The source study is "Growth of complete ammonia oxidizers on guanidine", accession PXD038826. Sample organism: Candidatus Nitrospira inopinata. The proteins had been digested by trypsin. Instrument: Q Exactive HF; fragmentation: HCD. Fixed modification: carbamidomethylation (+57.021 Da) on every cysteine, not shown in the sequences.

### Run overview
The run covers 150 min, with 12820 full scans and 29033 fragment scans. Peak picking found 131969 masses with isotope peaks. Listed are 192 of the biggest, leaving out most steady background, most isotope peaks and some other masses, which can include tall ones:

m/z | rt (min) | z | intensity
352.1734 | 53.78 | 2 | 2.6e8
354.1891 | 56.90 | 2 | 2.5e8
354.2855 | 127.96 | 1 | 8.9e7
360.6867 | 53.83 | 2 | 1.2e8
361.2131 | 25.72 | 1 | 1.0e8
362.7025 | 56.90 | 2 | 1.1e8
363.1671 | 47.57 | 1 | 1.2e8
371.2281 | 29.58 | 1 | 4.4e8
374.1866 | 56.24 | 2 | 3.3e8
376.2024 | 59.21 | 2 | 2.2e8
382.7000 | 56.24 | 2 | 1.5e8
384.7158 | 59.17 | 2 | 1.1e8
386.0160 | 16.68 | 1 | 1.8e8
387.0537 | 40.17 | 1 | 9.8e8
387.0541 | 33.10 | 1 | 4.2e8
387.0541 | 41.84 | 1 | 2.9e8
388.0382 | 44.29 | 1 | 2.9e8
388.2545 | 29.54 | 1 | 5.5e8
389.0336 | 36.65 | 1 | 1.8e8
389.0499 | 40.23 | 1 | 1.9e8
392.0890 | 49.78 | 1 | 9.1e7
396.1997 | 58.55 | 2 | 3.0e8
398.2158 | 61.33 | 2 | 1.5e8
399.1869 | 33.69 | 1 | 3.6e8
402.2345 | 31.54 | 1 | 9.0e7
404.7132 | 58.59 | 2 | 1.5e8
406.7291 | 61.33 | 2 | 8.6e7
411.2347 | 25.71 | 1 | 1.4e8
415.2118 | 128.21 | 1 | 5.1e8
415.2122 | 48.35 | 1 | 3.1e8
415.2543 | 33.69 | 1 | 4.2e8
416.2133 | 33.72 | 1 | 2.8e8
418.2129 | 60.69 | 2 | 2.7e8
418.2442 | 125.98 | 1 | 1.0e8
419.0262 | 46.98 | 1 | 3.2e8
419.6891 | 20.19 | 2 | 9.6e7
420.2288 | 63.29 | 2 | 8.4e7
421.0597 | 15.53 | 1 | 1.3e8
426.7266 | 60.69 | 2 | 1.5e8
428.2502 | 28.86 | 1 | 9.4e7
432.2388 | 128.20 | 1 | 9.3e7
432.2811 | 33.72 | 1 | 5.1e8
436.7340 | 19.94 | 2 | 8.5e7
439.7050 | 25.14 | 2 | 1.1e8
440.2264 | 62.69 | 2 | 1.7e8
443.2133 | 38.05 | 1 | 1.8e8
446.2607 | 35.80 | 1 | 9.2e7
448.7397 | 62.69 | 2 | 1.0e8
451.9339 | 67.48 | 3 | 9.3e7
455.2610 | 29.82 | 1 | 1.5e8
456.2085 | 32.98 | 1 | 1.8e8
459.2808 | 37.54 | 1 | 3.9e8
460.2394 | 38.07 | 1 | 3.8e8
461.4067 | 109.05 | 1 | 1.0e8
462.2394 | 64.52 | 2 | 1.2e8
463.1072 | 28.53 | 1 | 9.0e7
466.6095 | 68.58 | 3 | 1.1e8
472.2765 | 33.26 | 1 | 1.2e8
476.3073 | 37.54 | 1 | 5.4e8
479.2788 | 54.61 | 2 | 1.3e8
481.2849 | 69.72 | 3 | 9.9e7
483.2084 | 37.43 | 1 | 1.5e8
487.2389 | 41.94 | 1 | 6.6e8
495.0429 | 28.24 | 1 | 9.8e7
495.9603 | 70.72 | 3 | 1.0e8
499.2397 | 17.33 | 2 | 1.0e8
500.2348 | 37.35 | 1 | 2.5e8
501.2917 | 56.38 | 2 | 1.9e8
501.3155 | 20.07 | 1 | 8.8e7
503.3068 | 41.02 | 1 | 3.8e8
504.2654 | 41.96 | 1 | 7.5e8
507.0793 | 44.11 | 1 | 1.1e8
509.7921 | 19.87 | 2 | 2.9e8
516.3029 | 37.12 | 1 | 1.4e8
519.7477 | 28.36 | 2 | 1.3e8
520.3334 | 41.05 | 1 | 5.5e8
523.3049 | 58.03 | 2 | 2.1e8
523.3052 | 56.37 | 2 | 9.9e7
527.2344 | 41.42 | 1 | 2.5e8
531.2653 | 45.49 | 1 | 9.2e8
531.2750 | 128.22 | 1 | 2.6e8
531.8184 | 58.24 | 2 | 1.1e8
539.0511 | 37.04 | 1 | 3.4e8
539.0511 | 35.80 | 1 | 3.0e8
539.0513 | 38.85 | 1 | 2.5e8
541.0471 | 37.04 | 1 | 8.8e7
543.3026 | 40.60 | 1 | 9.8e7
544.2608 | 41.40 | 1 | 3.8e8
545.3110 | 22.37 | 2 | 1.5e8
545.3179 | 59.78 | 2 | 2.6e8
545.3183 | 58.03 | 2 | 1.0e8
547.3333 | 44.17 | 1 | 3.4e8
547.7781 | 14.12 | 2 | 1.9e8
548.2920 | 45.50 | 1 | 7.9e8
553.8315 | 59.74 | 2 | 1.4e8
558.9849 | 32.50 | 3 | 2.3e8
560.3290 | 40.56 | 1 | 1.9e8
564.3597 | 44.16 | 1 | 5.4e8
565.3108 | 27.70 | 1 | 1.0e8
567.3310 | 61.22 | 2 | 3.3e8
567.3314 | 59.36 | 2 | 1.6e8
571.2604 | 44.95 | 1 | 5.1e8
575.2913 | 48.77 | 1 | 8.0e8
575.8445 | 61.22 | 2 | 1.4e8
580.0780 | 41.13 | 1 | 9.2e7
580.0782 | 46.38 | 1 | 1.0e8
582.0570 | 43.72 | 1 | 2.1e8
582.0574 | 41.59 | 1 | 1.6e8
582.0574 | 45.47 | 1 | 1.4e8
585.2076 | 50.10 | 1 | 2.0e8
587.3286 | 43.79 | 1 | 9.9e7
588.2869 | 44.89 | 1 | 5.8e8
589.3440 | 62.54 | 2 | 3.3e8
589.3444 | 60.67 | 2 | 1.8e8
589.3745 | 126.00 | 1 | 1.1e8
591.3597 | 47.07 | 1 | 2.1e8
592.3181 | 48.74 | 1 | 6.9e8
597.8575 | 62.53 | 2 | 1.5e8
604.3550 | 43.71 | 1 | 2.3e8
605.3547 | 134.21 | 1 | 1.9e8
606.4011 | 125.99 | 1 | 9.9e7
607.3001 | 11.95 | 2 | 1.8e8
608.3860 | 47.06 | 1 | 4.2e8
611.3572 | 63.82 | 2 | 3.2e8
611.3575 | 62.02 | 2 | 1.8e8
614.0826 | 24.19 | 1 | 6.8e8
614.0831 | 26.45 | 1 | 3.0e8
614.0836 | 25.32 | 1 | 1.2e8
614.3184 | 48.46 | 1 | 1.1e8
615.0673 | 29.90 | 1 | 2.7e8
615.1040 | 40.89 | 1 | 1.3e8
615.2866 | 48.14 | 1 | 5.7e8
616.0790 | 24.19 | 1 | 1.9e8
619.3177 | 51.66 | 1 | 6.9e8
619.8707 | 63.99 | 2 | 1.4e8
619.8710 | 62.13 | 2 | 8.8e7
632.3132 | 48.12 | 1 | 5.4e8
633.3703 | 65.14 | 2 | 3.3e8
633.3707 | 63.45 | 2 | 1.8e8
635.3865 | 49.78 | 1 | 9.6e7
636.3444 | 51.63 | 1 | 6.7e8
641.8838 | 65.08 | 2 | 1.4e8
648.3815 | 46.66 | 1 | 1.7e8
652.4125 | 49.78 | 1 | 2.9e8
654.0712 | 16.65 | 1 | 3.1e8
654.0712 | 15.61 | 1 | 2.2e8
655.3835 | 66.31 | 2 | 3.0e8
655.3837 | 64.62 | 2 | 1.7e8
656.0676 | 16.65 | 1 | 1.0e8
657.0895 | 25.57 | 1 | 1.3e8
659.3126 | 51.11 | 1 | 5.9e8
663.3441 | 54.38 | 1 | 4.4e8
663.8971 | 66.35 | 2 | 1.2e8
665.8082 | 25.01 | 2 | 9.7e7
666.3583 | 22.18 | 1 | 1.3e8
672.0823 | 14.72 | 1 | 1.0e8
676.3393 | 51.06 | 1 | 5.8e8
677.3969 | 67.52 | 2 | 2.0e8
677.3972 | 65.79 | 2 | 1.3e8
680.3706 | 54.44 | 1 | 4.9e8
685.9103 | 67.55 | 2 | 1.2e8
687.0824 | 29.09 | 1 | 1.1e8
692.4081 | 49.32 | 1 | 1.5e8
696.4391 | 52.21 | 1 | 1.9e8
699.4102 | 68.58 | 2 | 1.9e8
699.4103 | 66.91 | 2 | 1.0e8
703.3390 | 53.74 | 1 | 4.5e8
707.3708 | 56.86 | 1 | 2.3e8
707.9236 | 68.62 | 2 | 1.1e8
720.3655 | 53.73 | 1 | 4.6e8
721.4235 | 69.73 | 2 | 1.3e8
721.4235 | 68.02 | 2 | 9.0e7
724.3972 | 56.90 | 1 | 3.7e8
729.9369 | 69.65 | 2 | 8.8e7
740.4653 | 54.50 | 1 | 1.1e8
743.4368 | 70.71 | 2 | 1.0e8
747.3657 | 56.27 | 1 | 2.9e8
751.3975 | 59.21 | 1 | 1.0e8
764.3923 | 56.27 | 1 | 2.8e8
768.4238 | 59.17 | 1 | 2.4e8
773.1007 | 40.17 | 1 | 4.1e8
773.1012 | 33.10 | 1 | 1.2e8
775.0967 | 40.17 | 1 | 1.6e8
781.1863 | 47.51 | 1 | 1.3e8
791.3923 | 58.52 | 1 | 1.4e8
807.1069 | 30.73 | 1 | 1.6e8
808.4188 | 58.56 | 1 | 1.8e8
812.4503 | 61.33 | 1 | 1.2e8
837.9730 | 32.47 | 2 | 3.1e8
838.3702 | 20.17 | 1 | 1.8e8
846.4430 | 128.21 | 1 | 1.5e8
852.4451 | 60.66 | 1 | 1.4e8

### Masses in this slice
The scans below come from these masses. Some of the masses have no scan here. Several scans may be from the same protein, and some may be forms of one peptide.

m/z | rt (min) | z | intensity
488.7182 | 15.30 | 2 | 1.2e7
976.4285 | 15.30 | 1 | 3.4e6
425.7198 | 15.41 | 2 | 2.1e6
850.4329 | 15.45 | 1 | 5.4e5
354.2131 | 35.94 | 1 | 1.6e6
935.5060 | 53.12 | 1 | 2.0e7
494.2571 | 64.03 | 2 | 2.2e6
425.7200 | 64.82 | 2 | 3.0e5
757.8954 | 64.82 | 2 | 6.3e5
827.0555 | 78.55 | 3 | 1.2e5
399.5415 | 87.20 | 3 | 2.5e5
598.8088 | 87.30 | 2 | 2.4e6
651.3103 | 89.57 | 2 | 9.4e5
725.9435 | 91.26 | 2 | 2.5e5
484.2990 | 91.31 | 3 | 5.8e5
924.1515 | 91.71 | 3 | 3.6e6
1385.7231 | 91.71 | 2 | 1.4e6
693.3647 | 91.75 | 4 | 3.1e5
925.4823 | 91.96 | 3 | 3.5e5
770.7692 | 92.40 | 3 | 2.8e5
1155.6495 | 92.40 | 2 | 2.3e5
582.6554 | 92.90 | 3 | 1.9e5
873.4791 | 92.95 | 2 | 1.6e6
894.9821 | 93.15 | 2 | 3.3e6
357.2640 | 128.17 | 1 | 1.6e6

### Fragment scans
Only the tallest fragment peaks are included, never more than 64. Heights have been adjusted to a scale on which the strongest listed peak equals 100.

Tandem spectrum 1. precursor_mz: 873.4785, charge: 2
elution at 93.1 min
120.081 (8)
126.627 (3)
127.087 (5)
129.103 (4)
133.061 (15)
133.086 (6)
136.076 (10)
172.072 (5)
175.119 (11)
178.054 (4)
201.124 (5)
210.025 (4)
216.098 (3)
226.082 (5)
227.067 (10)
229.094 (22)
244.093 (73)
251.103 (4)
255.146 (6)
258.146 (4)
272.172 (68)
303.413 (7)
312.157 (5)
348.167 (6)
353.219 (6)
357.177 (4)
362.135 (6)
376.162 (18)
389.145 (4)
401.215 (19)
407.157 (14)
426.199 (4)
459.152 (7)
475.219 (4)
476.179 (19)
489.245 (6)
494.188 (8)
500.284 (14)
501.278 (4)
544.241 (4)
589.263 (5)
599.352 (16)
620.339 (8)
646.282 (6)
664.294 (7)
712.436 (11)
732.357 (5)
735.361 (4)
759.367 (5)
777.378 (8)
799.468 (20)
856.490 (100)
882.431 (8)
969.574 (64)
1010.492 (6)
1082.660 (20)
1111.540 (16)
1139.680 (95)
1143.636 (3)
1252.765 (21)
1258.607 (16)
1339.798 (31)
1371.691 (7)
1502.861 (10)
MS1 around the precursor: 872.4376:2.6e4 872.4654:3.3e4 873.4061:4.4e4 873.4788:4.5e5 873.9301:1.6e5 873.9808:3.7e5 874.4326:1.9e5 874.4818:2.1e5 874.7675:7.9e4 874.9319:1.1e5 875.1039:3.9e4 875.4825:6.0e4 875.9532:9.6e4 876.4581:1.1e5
Likeliest peptide: DQYSLGLLGSLVVEPR (99%)
From: Plastocyanin-like domain-containing protein (NITINOP_0723, A0A0S4KVS0, Candidatus Nitrospira)
Fragment assignments: 856.490 [y8]; 1139.680 [y11]; 244.093 [b2]; 272.172 [y2]; 969.574 [y9]; 1339.798 [y13]; 1252.765 [y12]; 799.468 [y7]; 1082.660 [y10]; 476.179 [b4-H2O]; 401.215 [y3]; 599.352 [y5]; 500.284 [y4]; 407.157 [b3]; 175.119 [y1]; 712.436 [y6]; 1502.861 [y14]; 136.076 [Y immonium]; 227.067 [b2-NH3]; 494.188 [b4]; 777.378 [b7]; 664.294 [b6]; 646.282 [b6-H2O]; 255.146 [y2-NH3]; 226.082 [b2-H2O]; 589.263 [b5-H2O]; 759.367 [b7-H2O]; 201.124 [int SL]; 251.103 [int YS]; 258.146 [int SLG]; 389.145 [b3-H2O]; 216.098 [a2]

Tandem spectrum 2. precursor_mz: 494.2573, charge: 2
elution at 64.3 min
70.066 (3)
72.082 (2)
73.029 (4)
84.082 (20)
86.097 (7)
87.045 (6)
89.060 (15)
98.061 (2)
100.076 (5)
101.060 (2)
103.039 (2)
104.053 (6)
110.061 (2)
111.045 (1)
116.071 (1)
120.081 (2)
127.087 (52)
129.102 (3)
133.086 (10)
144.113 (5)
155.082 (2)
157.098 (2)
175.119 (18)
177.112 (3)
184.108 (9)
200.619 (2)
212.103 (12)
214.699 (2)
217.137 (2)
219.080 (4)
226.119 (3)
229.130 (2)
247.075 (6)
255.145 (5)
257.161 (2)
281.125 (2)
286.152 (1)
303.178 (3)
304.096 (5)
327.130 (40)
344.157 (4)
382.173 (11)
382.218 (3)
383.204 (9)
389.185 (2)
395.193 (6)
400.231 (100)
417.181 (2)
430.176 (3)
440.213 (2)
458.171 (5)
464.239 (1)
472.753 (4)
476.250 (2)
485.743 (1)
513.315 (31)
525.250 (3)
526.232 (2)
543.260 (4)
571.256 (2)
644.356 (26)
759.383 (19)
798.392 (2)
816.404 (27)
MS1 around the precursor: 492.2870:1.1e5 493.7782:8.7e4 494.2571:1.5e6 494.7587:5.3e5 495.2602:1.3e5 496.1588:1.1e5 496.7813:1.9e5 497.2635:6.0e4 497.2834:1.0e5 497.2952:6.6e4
Likeliest peptide: [Carbamyl]-KGDMLPQR (75%); K[Carbamyl]GDMLPQR (15%)
The peaks do not settle the modification site.
From: Plastocyanin-like domain-containing protein (NITINOP_0723, A0A0S4KVS0, Candidatus Nitrospira)
Fragment assignments under the best match: 400.231 [y3]; 327.130 [b3-NH3]; 513.315 [y4]; 816.404 [y7]; 644.356 [y5]; 84.082 [K-NH3 immonium]; 759.383 [y6]; 175.119 [y1]; 212.103 [b2-NH3]; 383.204 [y3-NH3]; 86.097 [L/I immonium]; 104.053 [M immonium]; 247.075 [int DM]; 144.113 [a1]; 458.171 [b4-NH3]; 304.096 [int GDM]; 344.157 [b3]; 219.080 [int DM-CO]; 303.178 [y2]; 382.218 [y3-H2O]; 70.066 [P immonium]; 226.119 [int PQ]; 417.181 [int GDML]; 571.256 [b5-NH3]; 229.130 [b2]; 257.161 [y4^2]; 798.392 [y7-H2O]; 485.743 [prec-NH3^2]; 286.152 [y2-NH3]

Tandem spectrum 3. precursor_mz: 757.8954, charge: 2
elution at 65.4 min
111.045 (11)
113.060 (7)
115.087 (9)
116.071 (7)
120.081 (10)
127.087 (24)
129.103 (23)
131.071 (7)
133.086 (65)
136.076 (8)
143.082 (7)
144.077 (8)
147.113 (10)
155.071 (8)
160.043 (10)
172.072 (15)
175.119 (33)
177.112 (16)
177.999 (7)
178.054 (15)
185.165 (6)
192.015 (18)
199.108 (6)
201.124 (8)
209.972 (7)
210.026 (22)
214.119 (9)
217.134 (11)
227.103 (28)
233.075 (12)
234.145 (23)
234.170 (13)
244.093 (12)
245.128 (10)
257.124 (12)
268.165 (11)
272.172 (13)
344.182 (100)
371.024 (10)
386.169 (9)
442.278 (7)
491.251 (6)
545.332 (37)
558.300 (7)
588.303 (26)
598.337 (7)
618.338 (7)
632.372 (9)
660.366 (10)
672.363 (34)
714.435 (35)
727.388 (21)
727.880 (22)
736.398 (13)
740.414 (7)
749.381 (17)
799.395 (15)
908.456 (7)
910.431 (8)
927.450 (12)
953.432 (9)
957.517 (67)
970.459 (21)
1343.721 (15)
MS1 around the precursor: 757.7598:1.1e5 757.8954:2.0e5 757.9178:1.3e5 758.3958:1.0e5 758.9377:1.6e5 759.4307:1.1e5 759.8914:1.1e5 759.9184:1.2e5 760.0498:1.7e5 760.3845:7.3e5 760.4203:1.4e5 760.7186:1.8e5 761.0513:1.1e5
Likeliest peptide: [Carbamyl]-QPETSRLDPTLSK (40%)
From: Plastocyanin-like domain-containing protein (NITINOP_0723, A0A0S4KVS0, Candidatus Nitrospira), if the peptide is right
Fragment assignments: 545.332 [y5]; 672.363 [y12^2]; 234.145 [y2]; 129.103 [y1-H2O]; 970.459 [b8]; 749.381 [prec-NH3^2]; 1343.721 [y12]; 172.072 [b1]; 147.113 [y1]; 953.432 [b8-NH3]; 144.077 [a1]

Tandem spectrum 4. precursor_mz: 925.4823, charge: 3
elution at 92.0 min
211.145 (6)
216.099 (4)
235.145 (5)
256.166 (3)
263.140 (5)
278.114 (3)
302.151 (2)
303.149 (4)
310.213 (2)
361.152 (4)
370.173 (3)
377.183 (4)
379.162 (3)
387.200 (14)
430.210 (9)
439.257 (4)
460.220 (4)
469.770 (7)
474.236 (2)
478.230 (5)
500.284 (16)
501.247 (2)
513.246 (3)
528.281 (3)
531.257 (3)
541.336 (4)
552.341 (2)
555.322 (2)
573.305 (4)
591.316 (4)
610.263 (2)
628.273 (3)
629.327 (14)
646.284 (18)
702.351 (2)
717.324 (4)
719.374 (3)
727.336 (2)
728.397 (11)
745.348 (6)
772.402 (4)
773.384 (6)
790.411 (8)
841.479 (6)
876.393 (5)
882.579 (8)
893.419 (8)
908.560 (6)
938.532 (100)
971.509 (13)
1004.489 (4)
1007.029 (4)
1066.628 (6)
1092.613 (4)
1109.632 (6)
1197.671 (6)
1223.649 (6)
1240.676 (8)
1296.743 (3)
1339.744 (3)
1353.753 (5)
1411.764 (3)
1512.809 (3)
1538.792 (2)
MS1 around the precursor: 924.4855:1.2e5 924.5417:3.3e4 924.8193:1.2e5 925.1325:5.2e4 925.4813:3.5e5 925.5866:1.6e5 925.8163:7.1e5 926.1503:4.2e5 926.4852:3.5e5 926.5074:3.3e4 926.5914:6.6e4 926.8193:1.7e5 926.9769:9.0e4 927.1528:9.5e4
Likeliest peptide: VYNTLQAPGFQTDVMK[Carbamyl]PLVELPDR (90%)
From: Plastocyanin-like domain-containing protein (NITINOP_0723, A0A0S4KVS0, Candidatus Nitrospira)
Fragment assignments: 938.532 [y8]; 646.284 [int PGFQTD]; 500.284 [y4]; 629.327 [y5]; 387.200 [y3]; 728.397 [y6]; 430.210 [int PGFQ]; 1240.676 [y10]; 790.411 [b7]; 469.770 [y8^2]; 1223.649 [y10-NH3]; 773.384 [b7-NH3]; 211.145 [int PL]; 841.479 [y7]; 1109.632 [y9]; 235.145 [a2]; 478.230 [b4]; 263.140 [b2]; 573.305 [b5-H2O]; 361.152 [int YNT-H2O]; 1092.613 [y9-NH3]; 460.220 [b4-H2O]; 216.099 [int NT]; 591.316 [b5]; 772.402 [b7-H2O]; 439.257 [int PLVE]; 303.149 [int MK[Carbamyl]]; 377.183 [b3]; 719.374 [b6]; 531.257 [int PGFQT]; 370.173 [y3-NH3]; 379.162 [int YNT]; 278.114 [int YN]; 1339.744 [y11]; 310.213 [int PLV]; 1538.792 [y13-NH3]; 302.151 [int PGF]; 552.341 [int PLVEL]; 555.322 [y9^2]; 702.351 [b6-NH3]

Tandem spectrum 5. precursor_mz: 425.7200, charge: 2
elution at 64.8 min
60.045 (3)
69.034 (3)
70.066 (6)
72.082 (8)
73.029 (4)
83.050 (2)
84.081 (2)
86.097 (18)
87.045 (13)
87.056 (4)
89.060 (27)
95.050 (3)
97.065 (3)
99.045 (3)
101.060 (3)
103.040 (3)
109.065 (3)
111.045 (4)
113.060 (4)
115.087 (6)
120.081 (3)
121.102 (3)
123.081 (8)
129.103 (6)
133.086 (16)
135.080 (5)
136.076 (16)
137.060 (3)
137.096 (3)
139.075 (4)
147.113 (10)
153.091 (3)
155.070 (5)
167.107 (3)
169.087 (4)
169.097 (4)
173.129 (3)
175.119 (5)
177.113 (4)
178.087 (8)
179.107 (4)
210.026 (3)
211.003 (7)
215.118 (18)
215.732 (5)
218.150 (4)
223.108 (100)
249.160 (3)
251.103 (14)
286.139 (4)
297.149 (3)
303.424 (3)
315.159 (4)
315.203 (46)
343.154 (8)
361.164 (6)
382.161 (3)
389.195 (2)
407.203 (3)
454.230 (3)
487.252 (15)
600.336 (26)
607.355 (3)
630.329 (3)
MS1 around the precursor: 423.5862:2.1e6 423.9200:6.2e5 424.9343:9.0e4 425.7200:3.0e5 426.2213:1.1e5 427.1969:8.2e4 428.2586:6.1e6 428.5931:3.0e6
Likeliest peptide: SYLGDPAK (95%)
From: Plastocyanin-like domain-containing protein (NITINOP_0723, A0A0S4KVS0, Candidatus Nitrospira)
Fragment assignments: 223.108 [a2]; 315.203 [y3]; 600.336 [y6]; 86.097 [L/I immonium]; 136.076 [Y immonium]; 487.252 [y5]; 251.103 [b2]; 147.113 [y1]; 70.066 [P immonium]; 129.103 [y1-H2O]; 286.139 [int LGD]; 169.097 [int PA]; 218.150 [y2]; 60.045 [a1]; 84.081 [K-NH3 immonium]

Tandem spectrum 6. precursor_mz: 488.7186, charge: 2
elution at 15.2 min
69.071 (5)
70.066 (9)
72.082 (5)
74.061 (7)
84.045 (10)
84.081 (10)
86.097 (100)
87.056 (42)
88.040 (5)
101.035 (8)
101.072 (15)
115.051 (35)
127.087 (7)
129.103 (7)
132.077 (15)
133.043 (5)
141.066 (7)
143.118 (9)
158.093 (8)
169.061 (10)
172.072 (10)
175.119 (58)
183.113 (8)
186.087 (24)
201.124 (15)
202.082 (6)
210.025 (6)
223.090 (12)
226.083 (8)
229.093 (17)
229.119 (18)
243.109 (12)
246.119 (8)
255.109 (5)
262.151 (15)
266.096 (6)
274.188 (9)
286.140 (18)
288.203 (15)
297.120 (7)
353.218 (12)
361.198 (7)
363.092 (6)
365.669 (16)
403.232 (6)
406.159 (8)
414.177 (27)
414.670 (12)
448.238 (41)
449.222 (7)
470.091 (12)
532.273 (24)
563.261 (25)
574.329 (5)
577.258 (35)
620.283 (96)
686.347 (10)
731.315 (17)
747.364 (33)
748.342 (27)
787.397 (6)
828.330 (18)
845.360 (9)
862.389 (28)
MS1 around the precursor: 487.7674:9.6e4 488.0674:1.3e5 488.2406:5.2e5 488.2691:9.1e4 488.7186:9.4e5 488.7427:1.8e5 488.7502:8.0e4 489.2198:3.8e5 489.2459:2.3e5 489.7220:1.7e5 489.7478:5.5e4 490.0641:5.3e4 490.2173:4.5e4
Likeliest peptide: [Carbamyl]-ANQGDCLR (90%)
From: Plastocyanin-like domain-containing protein (NITINOP_0723, A0A0S4KVS0, Candidatus Nitrospira)
Fragment assignments: 86.097 [L/I immonium]; 620.283 [y5]; 175.119 [y1]; 87.056 [a1]; 448.238 [y3]; 115.051 [b1]; 862.389 [y7]; 748.342 [y6]; 414.177 [b4]; 563.261 [y4]; 186.087 [int QG]; 731.315 [y6-NH3]; 229.093 [b2]; 365.669 [y6-H2O^2]; 288.203 [y2]; 101.072 [Q immonium]; 243.109 [int NQ]; 84.045 [Q-NH3 immonium]; 845.360 [y7-NH3]; 158.093 [y1-NH3]; 88.040 [D immonium]; 133.043 [C(cam) immonium]

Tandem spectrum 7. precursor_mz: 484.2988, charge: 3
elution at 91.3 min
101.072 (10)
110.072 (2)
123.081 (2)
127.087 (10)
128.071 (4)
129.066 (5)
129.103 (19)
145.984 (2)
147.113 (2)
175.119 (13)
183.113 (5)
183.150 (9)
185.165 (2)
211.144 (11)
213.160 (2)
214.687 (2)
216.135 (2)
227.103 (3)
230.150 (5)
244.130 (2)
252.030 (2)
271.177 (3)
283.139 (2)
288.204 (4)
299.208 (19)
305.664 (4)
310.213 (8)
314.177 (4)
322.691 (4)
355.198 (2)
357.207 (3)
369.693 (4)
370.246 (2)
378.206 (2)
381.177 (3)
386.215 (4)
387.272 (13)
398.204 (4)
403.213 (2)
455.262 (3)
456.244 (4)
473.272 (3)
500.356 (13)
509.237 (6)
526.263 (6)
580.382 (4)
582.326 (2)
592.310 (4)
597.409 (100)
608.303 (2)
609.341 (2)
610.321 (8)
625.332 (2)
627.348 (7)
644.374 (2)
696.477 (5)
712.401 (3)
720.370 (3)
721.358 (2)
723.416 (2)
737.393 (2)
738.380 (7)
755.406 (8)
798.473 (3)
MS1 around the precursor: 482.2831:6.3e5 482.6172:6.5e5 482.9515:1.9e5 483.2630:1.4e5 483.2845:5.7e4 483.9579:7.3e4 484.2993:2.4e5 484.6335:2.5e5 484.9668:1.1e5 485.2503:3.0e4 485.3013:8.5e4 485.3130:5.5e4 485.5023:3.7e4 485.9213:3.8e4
Likeliest peptide: KTPEK[Carbamyl]QVPLVIR (90%)
From: Plastocyanin-like domain-containing protein (NITINOP_0723, A0A0S4KVS0, Candidatus Nitrospira)
Fragment assignments: 597.409 [y5]; 299.208 [y5^2]; 387.272 [y3]; 500.356 [y4]; 175.119 [y1]; 211.144 [int PL]; 101.072 [Q immonium]; 183.150 [int PL-CO]; 755.406 [b6]; 310.213 [int VPL]; 610.321 [b5-NH3]; 738.380 [b6-NH3]; 627.348 [b5]; 526.263 [int PEK[Carbamyl]Q]; 230.150 [b2]; 696.477 [y6]; 305.664 [b5-NH3^2]; 456.244 [b4]; 580.382 [y5-NH3]; 288.204 [y2]; 398.204 [int PEK[Carbamyl]]; 314.177 [b5^2]; 369.693 [b6-NH3^2]; 227.103 [int PE]; 271.177 [y2-NH3]; 213.160 [int LV]; 737.393 [b6-H2O]; 625.332 [int PEK[Carbamyl]QV]; 378.206 [b6^2]; 370.246 [y3-NH3]; 609.341 [b5-H2O]; 185.165 [int LV-CO]

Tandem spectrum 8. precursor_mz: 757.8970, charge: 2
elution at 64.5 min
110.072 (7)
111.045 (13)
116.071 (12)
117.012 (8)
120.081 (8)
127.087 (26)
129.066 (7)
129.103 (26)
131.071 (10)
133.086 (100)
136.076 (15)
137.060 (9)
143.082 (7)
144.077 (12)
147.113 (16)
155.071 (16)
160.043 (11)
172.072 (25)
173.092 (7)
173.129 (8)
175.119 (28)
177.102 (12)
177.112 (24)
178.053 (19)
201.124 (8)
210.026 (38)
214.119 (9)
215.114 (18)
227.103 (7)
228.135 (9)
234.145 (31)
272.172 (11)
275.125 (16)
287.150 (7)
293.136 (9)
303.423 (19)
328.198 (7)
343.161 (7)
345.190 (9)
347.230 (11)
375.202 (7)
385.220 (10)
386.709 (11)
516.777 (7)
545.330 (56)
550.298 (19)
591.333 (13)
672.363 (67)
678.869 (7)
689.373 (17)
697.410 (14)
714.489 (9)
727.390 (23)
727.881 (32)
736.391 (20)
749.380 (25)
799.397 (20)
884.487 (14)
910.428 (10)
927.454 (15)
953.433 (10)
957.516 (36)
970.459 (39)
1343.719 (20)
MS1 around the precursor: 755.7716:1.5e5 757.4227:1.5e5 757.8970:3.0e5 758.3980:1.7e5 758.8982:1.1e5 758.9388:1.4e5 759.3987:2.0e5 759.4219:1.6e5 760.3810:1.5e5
Likeliest peptide: [Carbamyl]-QPETSRLDPTLSK (40%)
From: Plastocyanin-like domain-containing protein (NITINOP_0723, A0A0S4KVS0, Candidatus Nitrospira), if the peptide is right
Fragment assignments: 672.363 [y12^2]; 545.330 [y5]; 970.459 [b8]; 234.145 [y2]; 129.103 [y1-H2O]; 172.072 [b1]; 749.380 [prec-NH3^2]; 1343.719 [y12]; 147.113 [y1]; 144.077 [a1]; 347.230 [y3]; 953.433 [b8-NH3]; 385.220 [int RLD]; 345.190 [int TSR]

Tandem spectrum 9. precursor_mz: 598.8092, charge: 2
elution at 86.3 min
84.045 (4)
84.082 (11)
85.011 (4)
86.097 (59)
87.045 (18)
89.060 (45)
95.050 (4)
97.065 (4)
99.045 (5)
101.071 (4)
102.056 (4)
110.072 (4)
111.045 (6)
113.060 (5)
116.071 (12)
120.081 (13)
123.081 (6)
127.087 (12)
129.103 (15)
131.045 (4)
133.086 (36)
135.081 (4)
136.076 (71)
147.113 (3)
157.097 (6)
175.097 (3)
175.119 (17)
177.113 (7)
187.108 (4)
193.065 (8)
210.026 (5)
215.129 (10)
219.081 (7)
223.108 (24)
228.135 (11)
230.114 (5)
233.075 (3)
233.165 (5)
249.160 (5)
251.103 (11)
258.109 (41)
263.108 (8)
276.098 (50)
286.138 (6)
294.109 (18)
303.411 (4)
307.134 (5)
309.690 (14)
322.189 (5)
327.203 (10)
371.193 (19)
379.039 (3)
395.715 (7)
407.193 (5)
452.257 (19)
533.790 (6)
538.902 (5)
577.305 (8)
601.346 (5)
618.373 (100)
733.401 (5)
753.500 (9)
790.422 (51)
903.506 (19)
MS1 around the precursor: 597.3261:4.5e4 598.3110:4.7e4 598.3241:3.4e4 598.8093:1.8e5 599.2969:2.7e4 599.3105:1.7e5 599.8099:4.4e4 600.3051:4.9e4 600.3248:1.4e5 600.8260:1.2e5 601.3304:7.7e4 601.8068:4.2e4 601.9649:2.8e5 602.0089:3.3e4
Likeliest peptide: [Carbamyl]-SYLGDPAKFR (90%)
From: Plastocyanin-like domain-containing protein (NITINOP_0723, A0A0S4KVS0, Candidatus Nitrospira)
Fragment assignments: 618.373 [y5]; 136.076 [Y immonium]; 86.097 [L/I immonium]; 790.422 [y7]; 276.098 [b2-H2O]; 903.506 [y8]; 452.257 [y8^2]; 294.109 [b2]; 175.119 [y1]; 309.690 [y5^2]; 120.081 [F immonium]; 84.082 [K-NH3 immonium]; 395.715 [y7^2]; 286.138 [int LGD]; 533.790 [y9^2]; 601.346 [y5-NH3]; 322.189 [y2]; 733.401 [y6]; 407.193 [b3]; 131.045 [b1]

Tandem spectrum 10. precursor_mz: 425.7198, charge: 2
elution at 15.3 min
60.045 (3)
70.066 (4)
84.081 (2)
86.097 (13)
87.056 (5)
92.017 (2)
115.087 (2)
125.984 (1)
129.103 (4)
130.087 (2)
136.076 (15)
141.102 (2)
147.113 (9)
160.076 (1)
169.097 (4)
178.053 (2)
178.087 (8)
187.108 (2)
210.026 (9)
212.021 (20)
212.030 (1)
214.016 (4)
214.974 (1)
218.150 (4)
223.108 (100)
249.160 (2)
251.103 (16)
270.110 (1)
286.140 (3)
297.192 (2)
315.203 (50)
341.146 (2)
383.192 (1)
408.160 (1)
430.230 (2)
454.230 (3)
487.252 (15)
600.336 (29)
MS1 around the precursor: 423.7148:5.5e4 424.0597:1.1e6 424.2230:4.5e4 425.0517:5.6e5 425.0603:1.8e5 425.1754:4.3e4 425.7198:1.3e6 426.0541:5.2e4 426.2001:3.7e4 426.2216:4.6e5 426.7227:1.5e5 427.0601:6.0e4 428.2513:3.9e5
The same precursor as scan 5, but 50 min earlier. Shared peaks include scan 5's b2, y1, y2, y3, y5 and y6.
Likeliest peptide: SYLGDPAK (99%)
From: Plastocyanin-like domain-containing protein (NITINOP_0723, A0A0S4KVS0, Candidatus Nitrospira)
Fragment assignments: 223.108 [a2]; 315.203 [y3]; 600.336 [y6]; 251.103 [b2]; 487.252 [y5]; 136.076 [Y immonium]; 86.097 [L/I immonium]; 147.113 [y1]; 218.150 [y2]; 70.066 [P immonium]; 129.103 [y1-H2O]; 169.097 [int PA]; 60.045 [a1]; 286.140 [int LGD]; 430.230 [y4]; 297.192 [y3-H2O]; 341.146 [int GDPA]; 141.102 [int PA-CO]; 130.087 [y1-NH3]; 84.081 [K-NH3 immonium]; 270.110 [int GDP]; 383.192 [int LGDP]

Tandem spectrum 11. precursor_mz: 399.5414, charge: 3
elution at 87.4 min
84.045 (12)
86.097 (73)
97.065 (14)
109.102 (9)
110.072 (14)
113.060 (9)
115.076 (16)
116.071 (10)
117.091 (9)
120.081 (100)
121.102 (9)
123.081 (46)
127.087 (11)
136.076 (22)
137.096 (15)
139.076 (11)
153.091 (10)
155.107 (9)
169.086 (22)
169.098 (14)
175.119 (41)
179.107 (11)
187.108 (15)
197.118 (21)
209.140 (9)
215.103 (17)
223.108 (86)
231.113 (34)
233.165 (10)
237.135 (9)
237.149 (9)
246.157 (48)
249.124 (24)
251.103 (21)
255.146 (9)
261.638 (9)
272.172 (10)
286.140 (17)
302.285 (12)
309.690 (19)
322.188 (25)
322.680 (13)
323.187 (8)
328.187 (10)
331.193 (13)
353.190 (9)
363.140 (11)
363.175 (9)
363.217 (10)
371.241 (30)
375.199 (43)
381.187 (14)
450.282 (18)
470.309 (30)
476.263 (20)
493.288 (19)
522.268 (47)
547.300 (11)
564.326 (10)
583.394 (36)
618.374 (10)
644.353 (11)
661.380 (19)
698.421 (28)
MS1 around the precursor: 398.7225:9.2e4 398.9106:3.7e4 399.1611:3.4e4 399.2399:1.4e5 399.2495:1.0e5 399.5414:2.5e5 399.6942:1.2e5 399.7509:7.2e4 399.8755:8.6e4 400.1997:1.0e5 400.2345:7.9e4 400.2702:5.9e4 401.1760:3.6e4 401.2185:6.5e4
Compared with scan 5, this peptide measures about 346.18 Da heavier. Shared peaks include scan 5's b2. Moved by the same mass: scan 5's y1 to 493.288 (y3 here), y2 to 564.326 (y4 here), y3 to 661.380 (y5 here).
Likeliest peptide: SYLGDPAK[Carbamyl]FR (90%)
From: Plastocyanin-like domain-containing protein (NITINOP_0723, A0A0S4KVS0, Candidatus Nitrospira)
Fragment assignments: 120.081 [F immonium]; 223.108 [a2]; 86.097 [L/I immonium]; 175.119 [y1]; 322.188 [y2]; 136.076 [Y immonium]; 251.103 [b2]; 476.263 [y3-NH3]; 493.288 [y3]; 661.380 [y5]; 286.140 [int LGD]; 331.193 [y5^2]; 322.680 [y5-NH3^2]; 547.300 [y4-NH3]; 644.353 [y5-NH3]; 564.326 [y4]

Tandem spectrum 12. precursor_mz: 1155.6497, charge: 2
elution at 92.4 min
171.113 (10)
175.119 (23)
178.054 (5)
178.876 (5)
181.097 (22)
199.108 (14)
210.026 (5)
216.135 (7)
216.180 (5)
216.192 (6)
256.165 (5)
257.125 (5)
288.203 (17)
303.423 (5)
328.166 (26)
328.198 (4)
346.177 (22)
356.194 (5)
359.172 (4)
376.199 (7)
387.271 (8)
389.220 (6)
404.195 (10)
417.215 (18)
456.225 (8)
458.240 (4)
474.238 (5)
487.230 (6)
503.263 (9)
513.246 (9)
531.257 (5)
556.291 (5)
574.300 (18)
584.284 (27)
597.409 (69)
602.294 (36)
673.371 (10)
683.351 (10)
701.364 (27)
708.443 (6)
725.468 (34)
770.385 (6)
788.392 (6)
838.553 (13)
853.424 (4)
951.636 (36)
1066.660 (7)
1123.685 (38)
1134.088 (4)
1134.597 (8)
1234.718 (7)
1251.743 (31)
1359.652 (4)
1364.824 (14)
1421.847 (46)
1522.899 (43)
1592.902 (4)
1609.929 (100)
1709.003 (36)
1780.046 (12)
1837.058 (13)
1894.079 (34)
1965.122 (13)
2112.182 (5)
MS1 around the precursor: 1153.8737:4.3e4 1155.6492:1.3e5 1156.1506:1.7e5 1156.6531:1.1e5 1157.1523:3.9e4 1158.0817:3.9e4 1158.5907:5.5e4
Likeliest peptide: PTFAGGAVSTGLQGDLIQPLVIR (99%)
From: Plastocyanin-like domain-containing protein (NITINOP_0723, A0A0S4KVS0, Candidatus Nitrospira)
Fragment assignments: 1609.929 [y15]; 597.409 [y5]; 1421.847 [y13]; 1522.899 [y14]; 1123.685 [y10]; 1709.003 [y16]; 602.294 [b7]; 951.636 [y8]; 725.468 [y6]; 1894.079 [y19]; 1251.743 [y11]; 584.284 [b7-H2O]; 701.364 [b8]; 328.166 [b3-H2O]; 175.119 [y1]; 181.097 [b2-H2O]; 346.177 [b3]; 574.300 [a7]; 417.215 [b4]; 288.203 [y2]; 1364.824 [y12]; 199.108 [b2]; 838.553 [y7]; 1837.058 [y18]; 1965.122 [y20]; 1780.046 [y17]; 171.113 [a2]; 683.351 [b8-H2O]; 673.371 [a8]; 503.263 [a6]; 513.246 [b6-H2O]; 456.225 [b5-H2O]; 387.271 [y3]; 1234.718 [y11-NH3]; 1066.660 [y9]; 389.220 [a4]; 788.392 [b9]; 708.443 [y6-NH3]; 770.385 [b9-H2O]; 531.257 [b6]; 356.194 [int GLQG]; 257.125 [int AGGA]; 474.238 [b5]; 2112.182 [y21]; 1592.902 [y15-NH3]; 1359.652 [b15]

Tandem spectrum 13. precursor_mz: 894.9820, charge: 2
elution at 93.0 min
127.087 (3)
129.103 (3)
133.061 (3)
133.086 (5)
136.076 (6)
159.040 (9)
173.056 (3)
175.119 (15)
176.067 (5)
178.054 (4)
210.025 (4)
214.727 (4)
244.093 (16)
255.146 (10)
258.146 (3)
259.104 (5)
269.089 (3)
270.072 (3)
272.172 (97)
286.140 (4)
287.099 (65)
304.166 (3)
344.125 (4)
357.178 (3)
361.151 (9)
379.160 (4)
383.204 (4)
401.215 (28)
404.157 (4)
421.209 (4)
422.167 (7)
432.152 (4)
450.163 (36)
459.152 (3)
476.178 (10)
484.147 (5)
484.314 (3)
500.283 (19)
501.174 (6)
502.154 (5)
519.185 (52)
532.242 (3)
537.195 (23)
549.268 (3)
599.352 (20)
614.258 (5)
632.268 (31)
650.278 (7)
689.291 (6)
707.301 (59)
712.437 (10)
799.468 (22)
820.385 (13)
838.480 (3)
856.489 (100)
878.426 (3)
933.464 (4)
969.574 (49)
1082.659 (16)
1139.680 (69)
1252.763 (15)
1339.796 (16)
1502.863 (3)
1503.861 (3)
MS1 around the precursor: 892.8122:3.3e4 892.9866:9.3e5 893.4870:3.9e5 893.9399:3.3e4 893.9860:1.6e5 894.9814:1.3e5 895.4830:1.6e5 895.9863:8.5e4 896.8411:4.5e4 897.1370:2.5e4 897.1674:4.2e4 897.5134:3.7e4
Against scan 1, the neutral mass is about 43.01 Da heavier. Recurring here: that scan's y7, y8, y9, y10, y11, y12, y13 and y14. Moved by the same mass: that scan's b2 to 287.099, b3 to 450.163, b4 to 537.195, b6 to 707.301, b7 to 820.385.
Likeliest peptide: [Carbamyl]-DQYSLGLLGSLVVEPR (90%)
From: Plastocyanin-like domain-containing protein (NITINOP_0723, A0A0S4KVS0, Candidatus Nitrospira)
Fragment assignments: 856.489 [y8]; 272.172 [y2]; 1139.680 [y11]; 287.099 [b2]; 707.301 [b6]; 519.185 [b4-H2O]; 969.574 [y9]; 450.163 [b3]; 632.268 [b5-H2O]; 401.215 [y3]; 537.195 [b4]; 799.468 [y7]; 599.352 [y5]; 500.283 [y4]; 1339.796 [y13]; 1082.659 [y10]; 1252.763 [y12]; 175.119 [y1]; 820.385 [b7]; 255.146 [y2-NH3]; 712.437 [y6]; 361.151 [int QYS-H2O]; 159.040 [b1]; 650.278 [b5]; 422.167 [a3]; 689.291 [b6-H2O]; 136.076 [Y immonium]; 259.104 [a2]; 421.209 [int YSLG]; 432.152 [b3-H2O]; 383.204 [y3-H2O]; 379.160 [int QYS]; 933.464 [b8]; 1503.861 [y14 M+1]; 1502.863 [y14]; 270.072 [b2-NH3]; 258.146 [int SLG]; 269.089 [b2-H2O]; 838.480 [y8-H2O]

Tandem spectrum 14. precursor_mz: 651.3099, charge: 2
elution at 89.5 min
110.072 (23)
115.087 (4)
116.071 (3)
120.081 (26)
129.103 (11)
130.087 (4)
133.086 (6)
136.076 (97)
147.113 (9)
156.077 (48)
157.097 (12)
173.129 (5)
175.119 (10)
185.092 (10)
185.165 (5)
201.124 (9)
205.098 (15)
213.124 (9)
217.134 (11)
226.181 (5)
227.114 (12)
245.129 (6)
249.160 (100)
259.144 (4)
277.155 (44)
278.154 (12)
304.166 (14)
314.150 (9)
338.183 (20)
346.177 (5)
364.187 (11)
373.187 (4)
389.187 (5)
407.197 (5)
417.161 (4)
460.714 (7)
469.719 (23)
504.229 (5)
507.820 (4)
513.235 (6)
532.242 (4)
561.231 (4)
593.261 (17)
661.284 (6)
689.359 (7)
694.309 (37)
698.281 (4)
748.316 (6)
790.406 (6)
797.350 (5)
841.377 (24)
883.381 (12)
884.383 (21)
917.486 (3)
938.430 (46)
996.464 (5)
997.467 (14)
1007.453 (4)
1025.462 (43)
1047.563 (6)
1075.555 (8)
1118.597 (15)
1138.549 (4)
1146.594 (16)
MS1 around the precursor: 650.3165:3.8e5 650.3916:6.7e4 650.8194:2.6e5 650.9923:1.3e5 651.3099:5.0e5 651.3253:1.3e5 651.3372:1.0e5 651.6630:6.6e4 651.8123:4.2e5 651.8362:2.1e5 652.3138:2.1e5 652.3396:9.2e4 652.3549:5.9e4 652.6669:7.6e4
Likeliest peptide: YLSPFTGEEMK (99%)
From: Plastocyanin-like domain-containing protein (NITINOP_0723, A0A0S4KVS0, Candidatus Nitrospira)
Fragment assignments: 249.160 [a2]; 136.076 [Y immonium]; 938.430 [y8]; 277.155 [b2]; 1025.462 [y9]; 694.309 [y6]; 120.081 [F immonium]; 841.377 [y7]; 469.719 [y8^2]; 593.261 [y5]; 278.154 [y2]; 157.097 [int SP-CO]; 364.187 [b3]; 129.103 [y1-H2O]; 217.134 [int PF-CO]; 185.092 [int SP]; 147.113 [y1]; 201.124 [int LS]; 460.714 [y8-H2O^2]; 661.284 [int PFTGEE]; 245.129 [int PF]; 513.235 [y9^2]; 346.177 [b3-H2O]; 407.197 [y3]; 389.187 [y3-H2O]; 173.129 [int LS-CO]; 504.229 [y9-H2O^2]; 532.242 [int PFTGE]; 1007.453 [y9-H2O]; 1138.549 [y10]; 417.161 [int TGEE]; 259.144 [b2-H2O]; 130.087 [y1-NH3]

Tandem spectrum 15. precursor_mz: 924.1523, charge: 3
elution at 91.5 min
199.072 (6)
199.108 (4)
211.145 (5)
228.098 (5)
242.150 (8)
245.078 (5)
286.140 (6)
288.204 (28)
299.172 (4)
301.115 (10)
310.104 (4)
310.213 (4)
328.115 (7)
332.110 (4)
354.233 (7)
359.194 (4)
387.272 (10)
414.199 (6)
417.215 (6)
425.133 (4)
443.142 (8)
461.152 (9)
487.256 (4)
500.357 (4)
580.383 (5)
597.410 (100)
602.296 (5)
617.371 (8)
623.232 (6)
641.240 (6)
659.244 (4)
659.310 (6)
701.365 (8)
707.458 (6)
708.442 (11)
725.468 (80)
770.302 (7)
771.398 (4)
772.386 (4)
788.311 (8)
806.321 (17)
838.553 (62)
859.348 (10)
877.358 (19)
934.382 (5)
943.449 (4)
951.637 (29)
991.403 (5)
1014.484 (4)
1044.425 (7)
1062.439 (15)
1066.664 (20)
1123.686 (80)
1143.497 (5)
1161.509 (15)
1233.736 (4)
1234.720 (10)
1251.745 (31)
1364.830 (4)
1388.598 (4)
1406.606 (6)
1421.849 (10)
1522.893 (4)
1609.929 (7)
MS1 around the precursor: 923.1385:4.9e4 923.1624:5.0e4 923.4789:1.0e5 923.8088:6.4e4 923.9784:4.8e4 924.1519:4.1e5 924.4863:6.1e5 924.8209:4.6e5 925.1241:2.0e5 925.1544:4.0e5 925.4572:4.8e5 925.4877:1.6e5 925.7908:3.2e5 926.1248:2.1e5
Compared with scan 12, the neutral mass is about 460.15 Da heavier. The peaks in common include that scan's y8, y9, y10, y11, y12, y13, y14 and y15. Moved by the same mass: scan 12's b3 to 806.321 (b7 here), b4 to 877.358 (b8 here), b5 to 934.382 (b9 here), b6 to 991.403 (b10 here), b7 to 1062.439 (b11 here).
Likeliest peptide: ESEDPTFAGGAVSTGLQGDLIQPLVIR (99%)
From: Plastocyanin-like domain-containing protein (NITINOP_0723, A0A0S4KVS0, Candidatus Nitrospira)
Fragment assignments: 597.410 [y5]; 1123.686 [y10]; 725.468 [y6]; 838.553 [y7]; 1251.745 [y11]; 951.637 [y8]; 288.204 [y2]; 1066.664 [y9]; 877.358 [b8]; 806.321 [b7]; 1062.439 [b11]; 1161.509 [b12]; 708.442 [y6-NH3]; 387.272 [y3]; 301.115 [int QGD]; 1234.720 [y11-NH3]; 1421.849 [y13]; 859.348 [b8-H2O]; 461.152 [b4]; 443.142 [b4-H2O]; 788.311 [b7-H2O]; 617.371 [y11-H2O^2]; 242.150 [int LQ]; 1609.929 [y15]; 1044.425 [b11-H2O]; 328.115 [b3-H2O]; 1406.606 [b15]; 641.240 [b6-H2O]; 199.072 [b2-H2O]; 286.140 [int GDL]; 414.199 [int LQGD]; 417.215 [int PTFA]; 245.078 [int ED]; 991.403 [b10]; 1143.497 [b12-H2O]; 934.382 [b9]; 580.383 [y5-NH3]; 211.145 [int PL]; 310.213 [int PLV]; 1364.830 [y12]; 359.194 [int AVST]; 199.108 [int PT]; 299.172 [int GLQ]; 1522.893 [y14]; 332.110 [int SED]; 1388.598 [b15-H2O]; 1233.736 [y11-H2O]; 500.357 [y4]

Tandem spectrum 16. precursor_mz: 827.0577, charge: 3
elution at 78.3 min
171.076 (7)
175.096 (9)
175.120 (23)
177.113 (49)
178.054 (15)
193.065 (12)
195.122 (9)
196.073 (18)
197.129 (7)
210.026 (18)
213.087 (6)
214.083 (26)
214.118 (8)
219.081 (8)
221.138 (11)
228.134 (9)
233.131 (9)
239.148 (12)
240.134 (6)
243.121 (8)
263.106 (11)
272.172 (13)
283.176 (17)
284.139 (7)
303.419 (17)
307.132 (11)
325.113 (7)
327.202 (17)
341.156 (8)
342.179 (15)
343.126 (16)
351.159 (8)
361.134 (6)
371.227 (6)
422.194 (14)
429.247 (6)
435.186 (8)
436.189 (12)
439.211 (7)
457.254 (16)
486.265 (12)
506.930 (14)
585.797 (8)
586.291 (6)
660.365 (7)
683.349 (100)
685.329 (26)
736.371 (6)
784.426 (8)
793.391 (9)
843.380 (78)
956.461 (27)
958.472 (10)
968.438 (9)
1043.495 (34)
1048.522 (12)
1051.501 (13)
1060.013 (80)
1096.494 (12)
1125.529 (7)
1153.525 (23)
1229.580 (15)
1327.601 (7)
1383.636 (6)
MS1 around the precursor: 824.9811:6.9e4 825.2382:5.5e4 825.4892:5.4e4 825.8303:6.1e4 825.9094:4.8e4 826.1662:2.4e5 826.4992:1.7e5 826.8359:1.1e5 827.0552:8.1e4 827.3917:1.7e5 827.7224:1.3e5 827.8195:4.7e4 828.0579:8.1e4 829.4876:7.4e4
Likeliest peptide: [Carbamyl]-STEPARPGEQGPWSLCPENAPR (85%)
From: Plastocyanin-like domain-containing protein (NITINOP_0723, A0A0S4KVS0, Candidatus Nitrospira)
Fragment assignments: 683.349 [y6]; 1060.013 [y19^2]; 843.380 [y7]; 1043.495 [y9]; 956.461 [y8]; 214.083 [b2-H2O]; 685.329 [b6]; 175.120 [y1]; 1153.525 [b11]; 343.126 [b3-H2O]; 457.254 [y4]; 342.179 [y6^2]; 1229.580 [y10]; 422.194 [y7^2]; 272.172 [y2]; 1051.501 [y19-NH3^2]; 1096.494 [b10]; 968.438 [b9]; 284.139 [int PW]; 1125.529 [a11]; 586.291 [y5]; 361.134 [b3]; 1383.636 [y12]

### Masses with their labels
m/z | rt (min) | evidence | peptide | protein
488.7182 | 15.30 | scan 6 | [Carbamyl]-ANQGDCLR | Plastocyanin-like domain-containing protein (A0A0S4KVS0)
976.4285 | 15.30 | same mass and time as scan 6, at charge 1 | [Carbamyl]-ANQGDCLR | Plastocyanin-like domain-containing protein (A0A0S4KVS0)
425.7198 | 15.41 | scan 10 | SYLGDPAK | Plastocyanin-like domain-containing protein (A0A0S4KVS0)
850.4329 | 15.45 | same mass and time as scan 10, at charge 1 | SYLGDPAK | Plastocyanin-like domain-containing protein (A0A0S4KVS0)
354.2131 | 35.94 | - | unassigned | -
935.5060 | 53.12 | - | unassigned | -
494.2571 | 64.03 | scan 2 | [Carbamyl]-KGDMLPQR (site uncertain) | Plastocyanin-like domain-containing protein (A0A0S4KVS0)
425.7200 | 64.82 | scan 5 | SYLGDPAK | Plastocyanin-like domain-containing protein (A0A0S4KVS0)
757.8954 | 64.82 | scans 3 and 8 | [Carbamyl]-QPETSRLDPTLSK (only a guess) | Plastocyanin-like domain-containing protein (A0A0S4KVS0), if the peptide is right
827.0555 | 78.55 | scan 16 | [Carbamyl]-STEPARPGEQGPWSLCPENAPR | Plastocyanin-like domain-containing protein (A0A0S4KVS0)
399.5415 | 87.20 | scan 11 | SYLGDPAK[Carbamyl]FR | Plastocyanin-like domain-containing protein (A0A0S4KVS0)
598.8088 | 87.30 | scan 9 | [Carbamyl]-SYLGDPAKFR | Plastocyanin-like domain-containing protein (A0A0S4KVS0)
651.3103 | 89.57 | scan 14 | YLSPFTGEEMK | Plastocyanin-like domain-containing protein (A0A0S4KVS0)
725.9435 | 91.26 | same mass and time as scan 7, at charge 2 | KTPEK[Carbamyl]QVPLVIR | Plastocyanin-like domain-containing protein (A0A0S4KVS0)
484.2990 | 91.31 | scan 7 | KTPEK[Carbamyl]QVPLVIR | Plastocyanin-like domain-containing protein (A0A0S4KVS0)
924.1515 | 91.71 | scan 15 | ESEDPTFAGGAVSTGLQGDLIQPLVIR | Plastocyanin-like domain-containing protein (A0A0S4KVS0)
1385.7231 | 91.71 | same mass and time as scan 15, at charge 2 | ESEDPTFAGGAVSTGLQGDLIQPLVIR | Plastocyanin-like domain-containing protein (A0A0S4KVS0)
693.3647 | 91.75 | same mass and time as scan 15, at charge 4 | ESEDPTFAGGAVSTGLQGDLIQPLVIR | Plastocyanin-like domain-containing protein (A0A0S4KVS0)
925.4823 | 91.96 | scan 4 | VYNTLQAPGFQTDVMK[Carbamyl]PLVELPDR | Plastocyanin-like domain-containing protein (A0A0S4KVS0)
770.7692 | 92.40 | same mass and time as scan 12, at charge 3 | PTFAGGAVSTGLQGDLIQPLVIR | Plastocyanin-like domain-containing protein (A0A0S4KVS0)
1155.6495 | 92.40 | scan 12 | PTFAGGAVSTGLQGDLIQPLVIR | Plastocyanin-like domain-containing protein (A0A0S4KVS0)
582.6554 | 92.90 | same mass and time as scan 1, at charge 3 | DQYSLGLLGSLVVEPR | Plastocyanin-like domain-containing protein (A0A0S4KVS0)
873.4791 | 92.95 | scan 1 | DQYSLGLLGSLVVEPR | Plastocyanin-like domain-containing protein (A0A0S4KVS0)
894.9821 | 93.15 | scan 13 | [Carbamyl]-DQYSLGLLGSLVVEPR | Plastocyanin-like domain-containing protein (A0A0S4KVS0)
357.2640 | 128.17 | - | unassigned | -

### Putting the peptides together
- Scans 1, 2, 4, 5, 6, 7, 9, 10, 11, 12, 13, 14, 15 and 16: 11 peptides of Plastocyanin-like domain-containing protein (NITINOP_0723, A0A0S4KVS0, Candidatus Nitrospira). These scans cover residues 158-192, 261-276, 280-290, 326-333, 389-398, 498-521, 676-697 and 740-751 of its 1577 residues. Scans 3 and 8 may belong here too.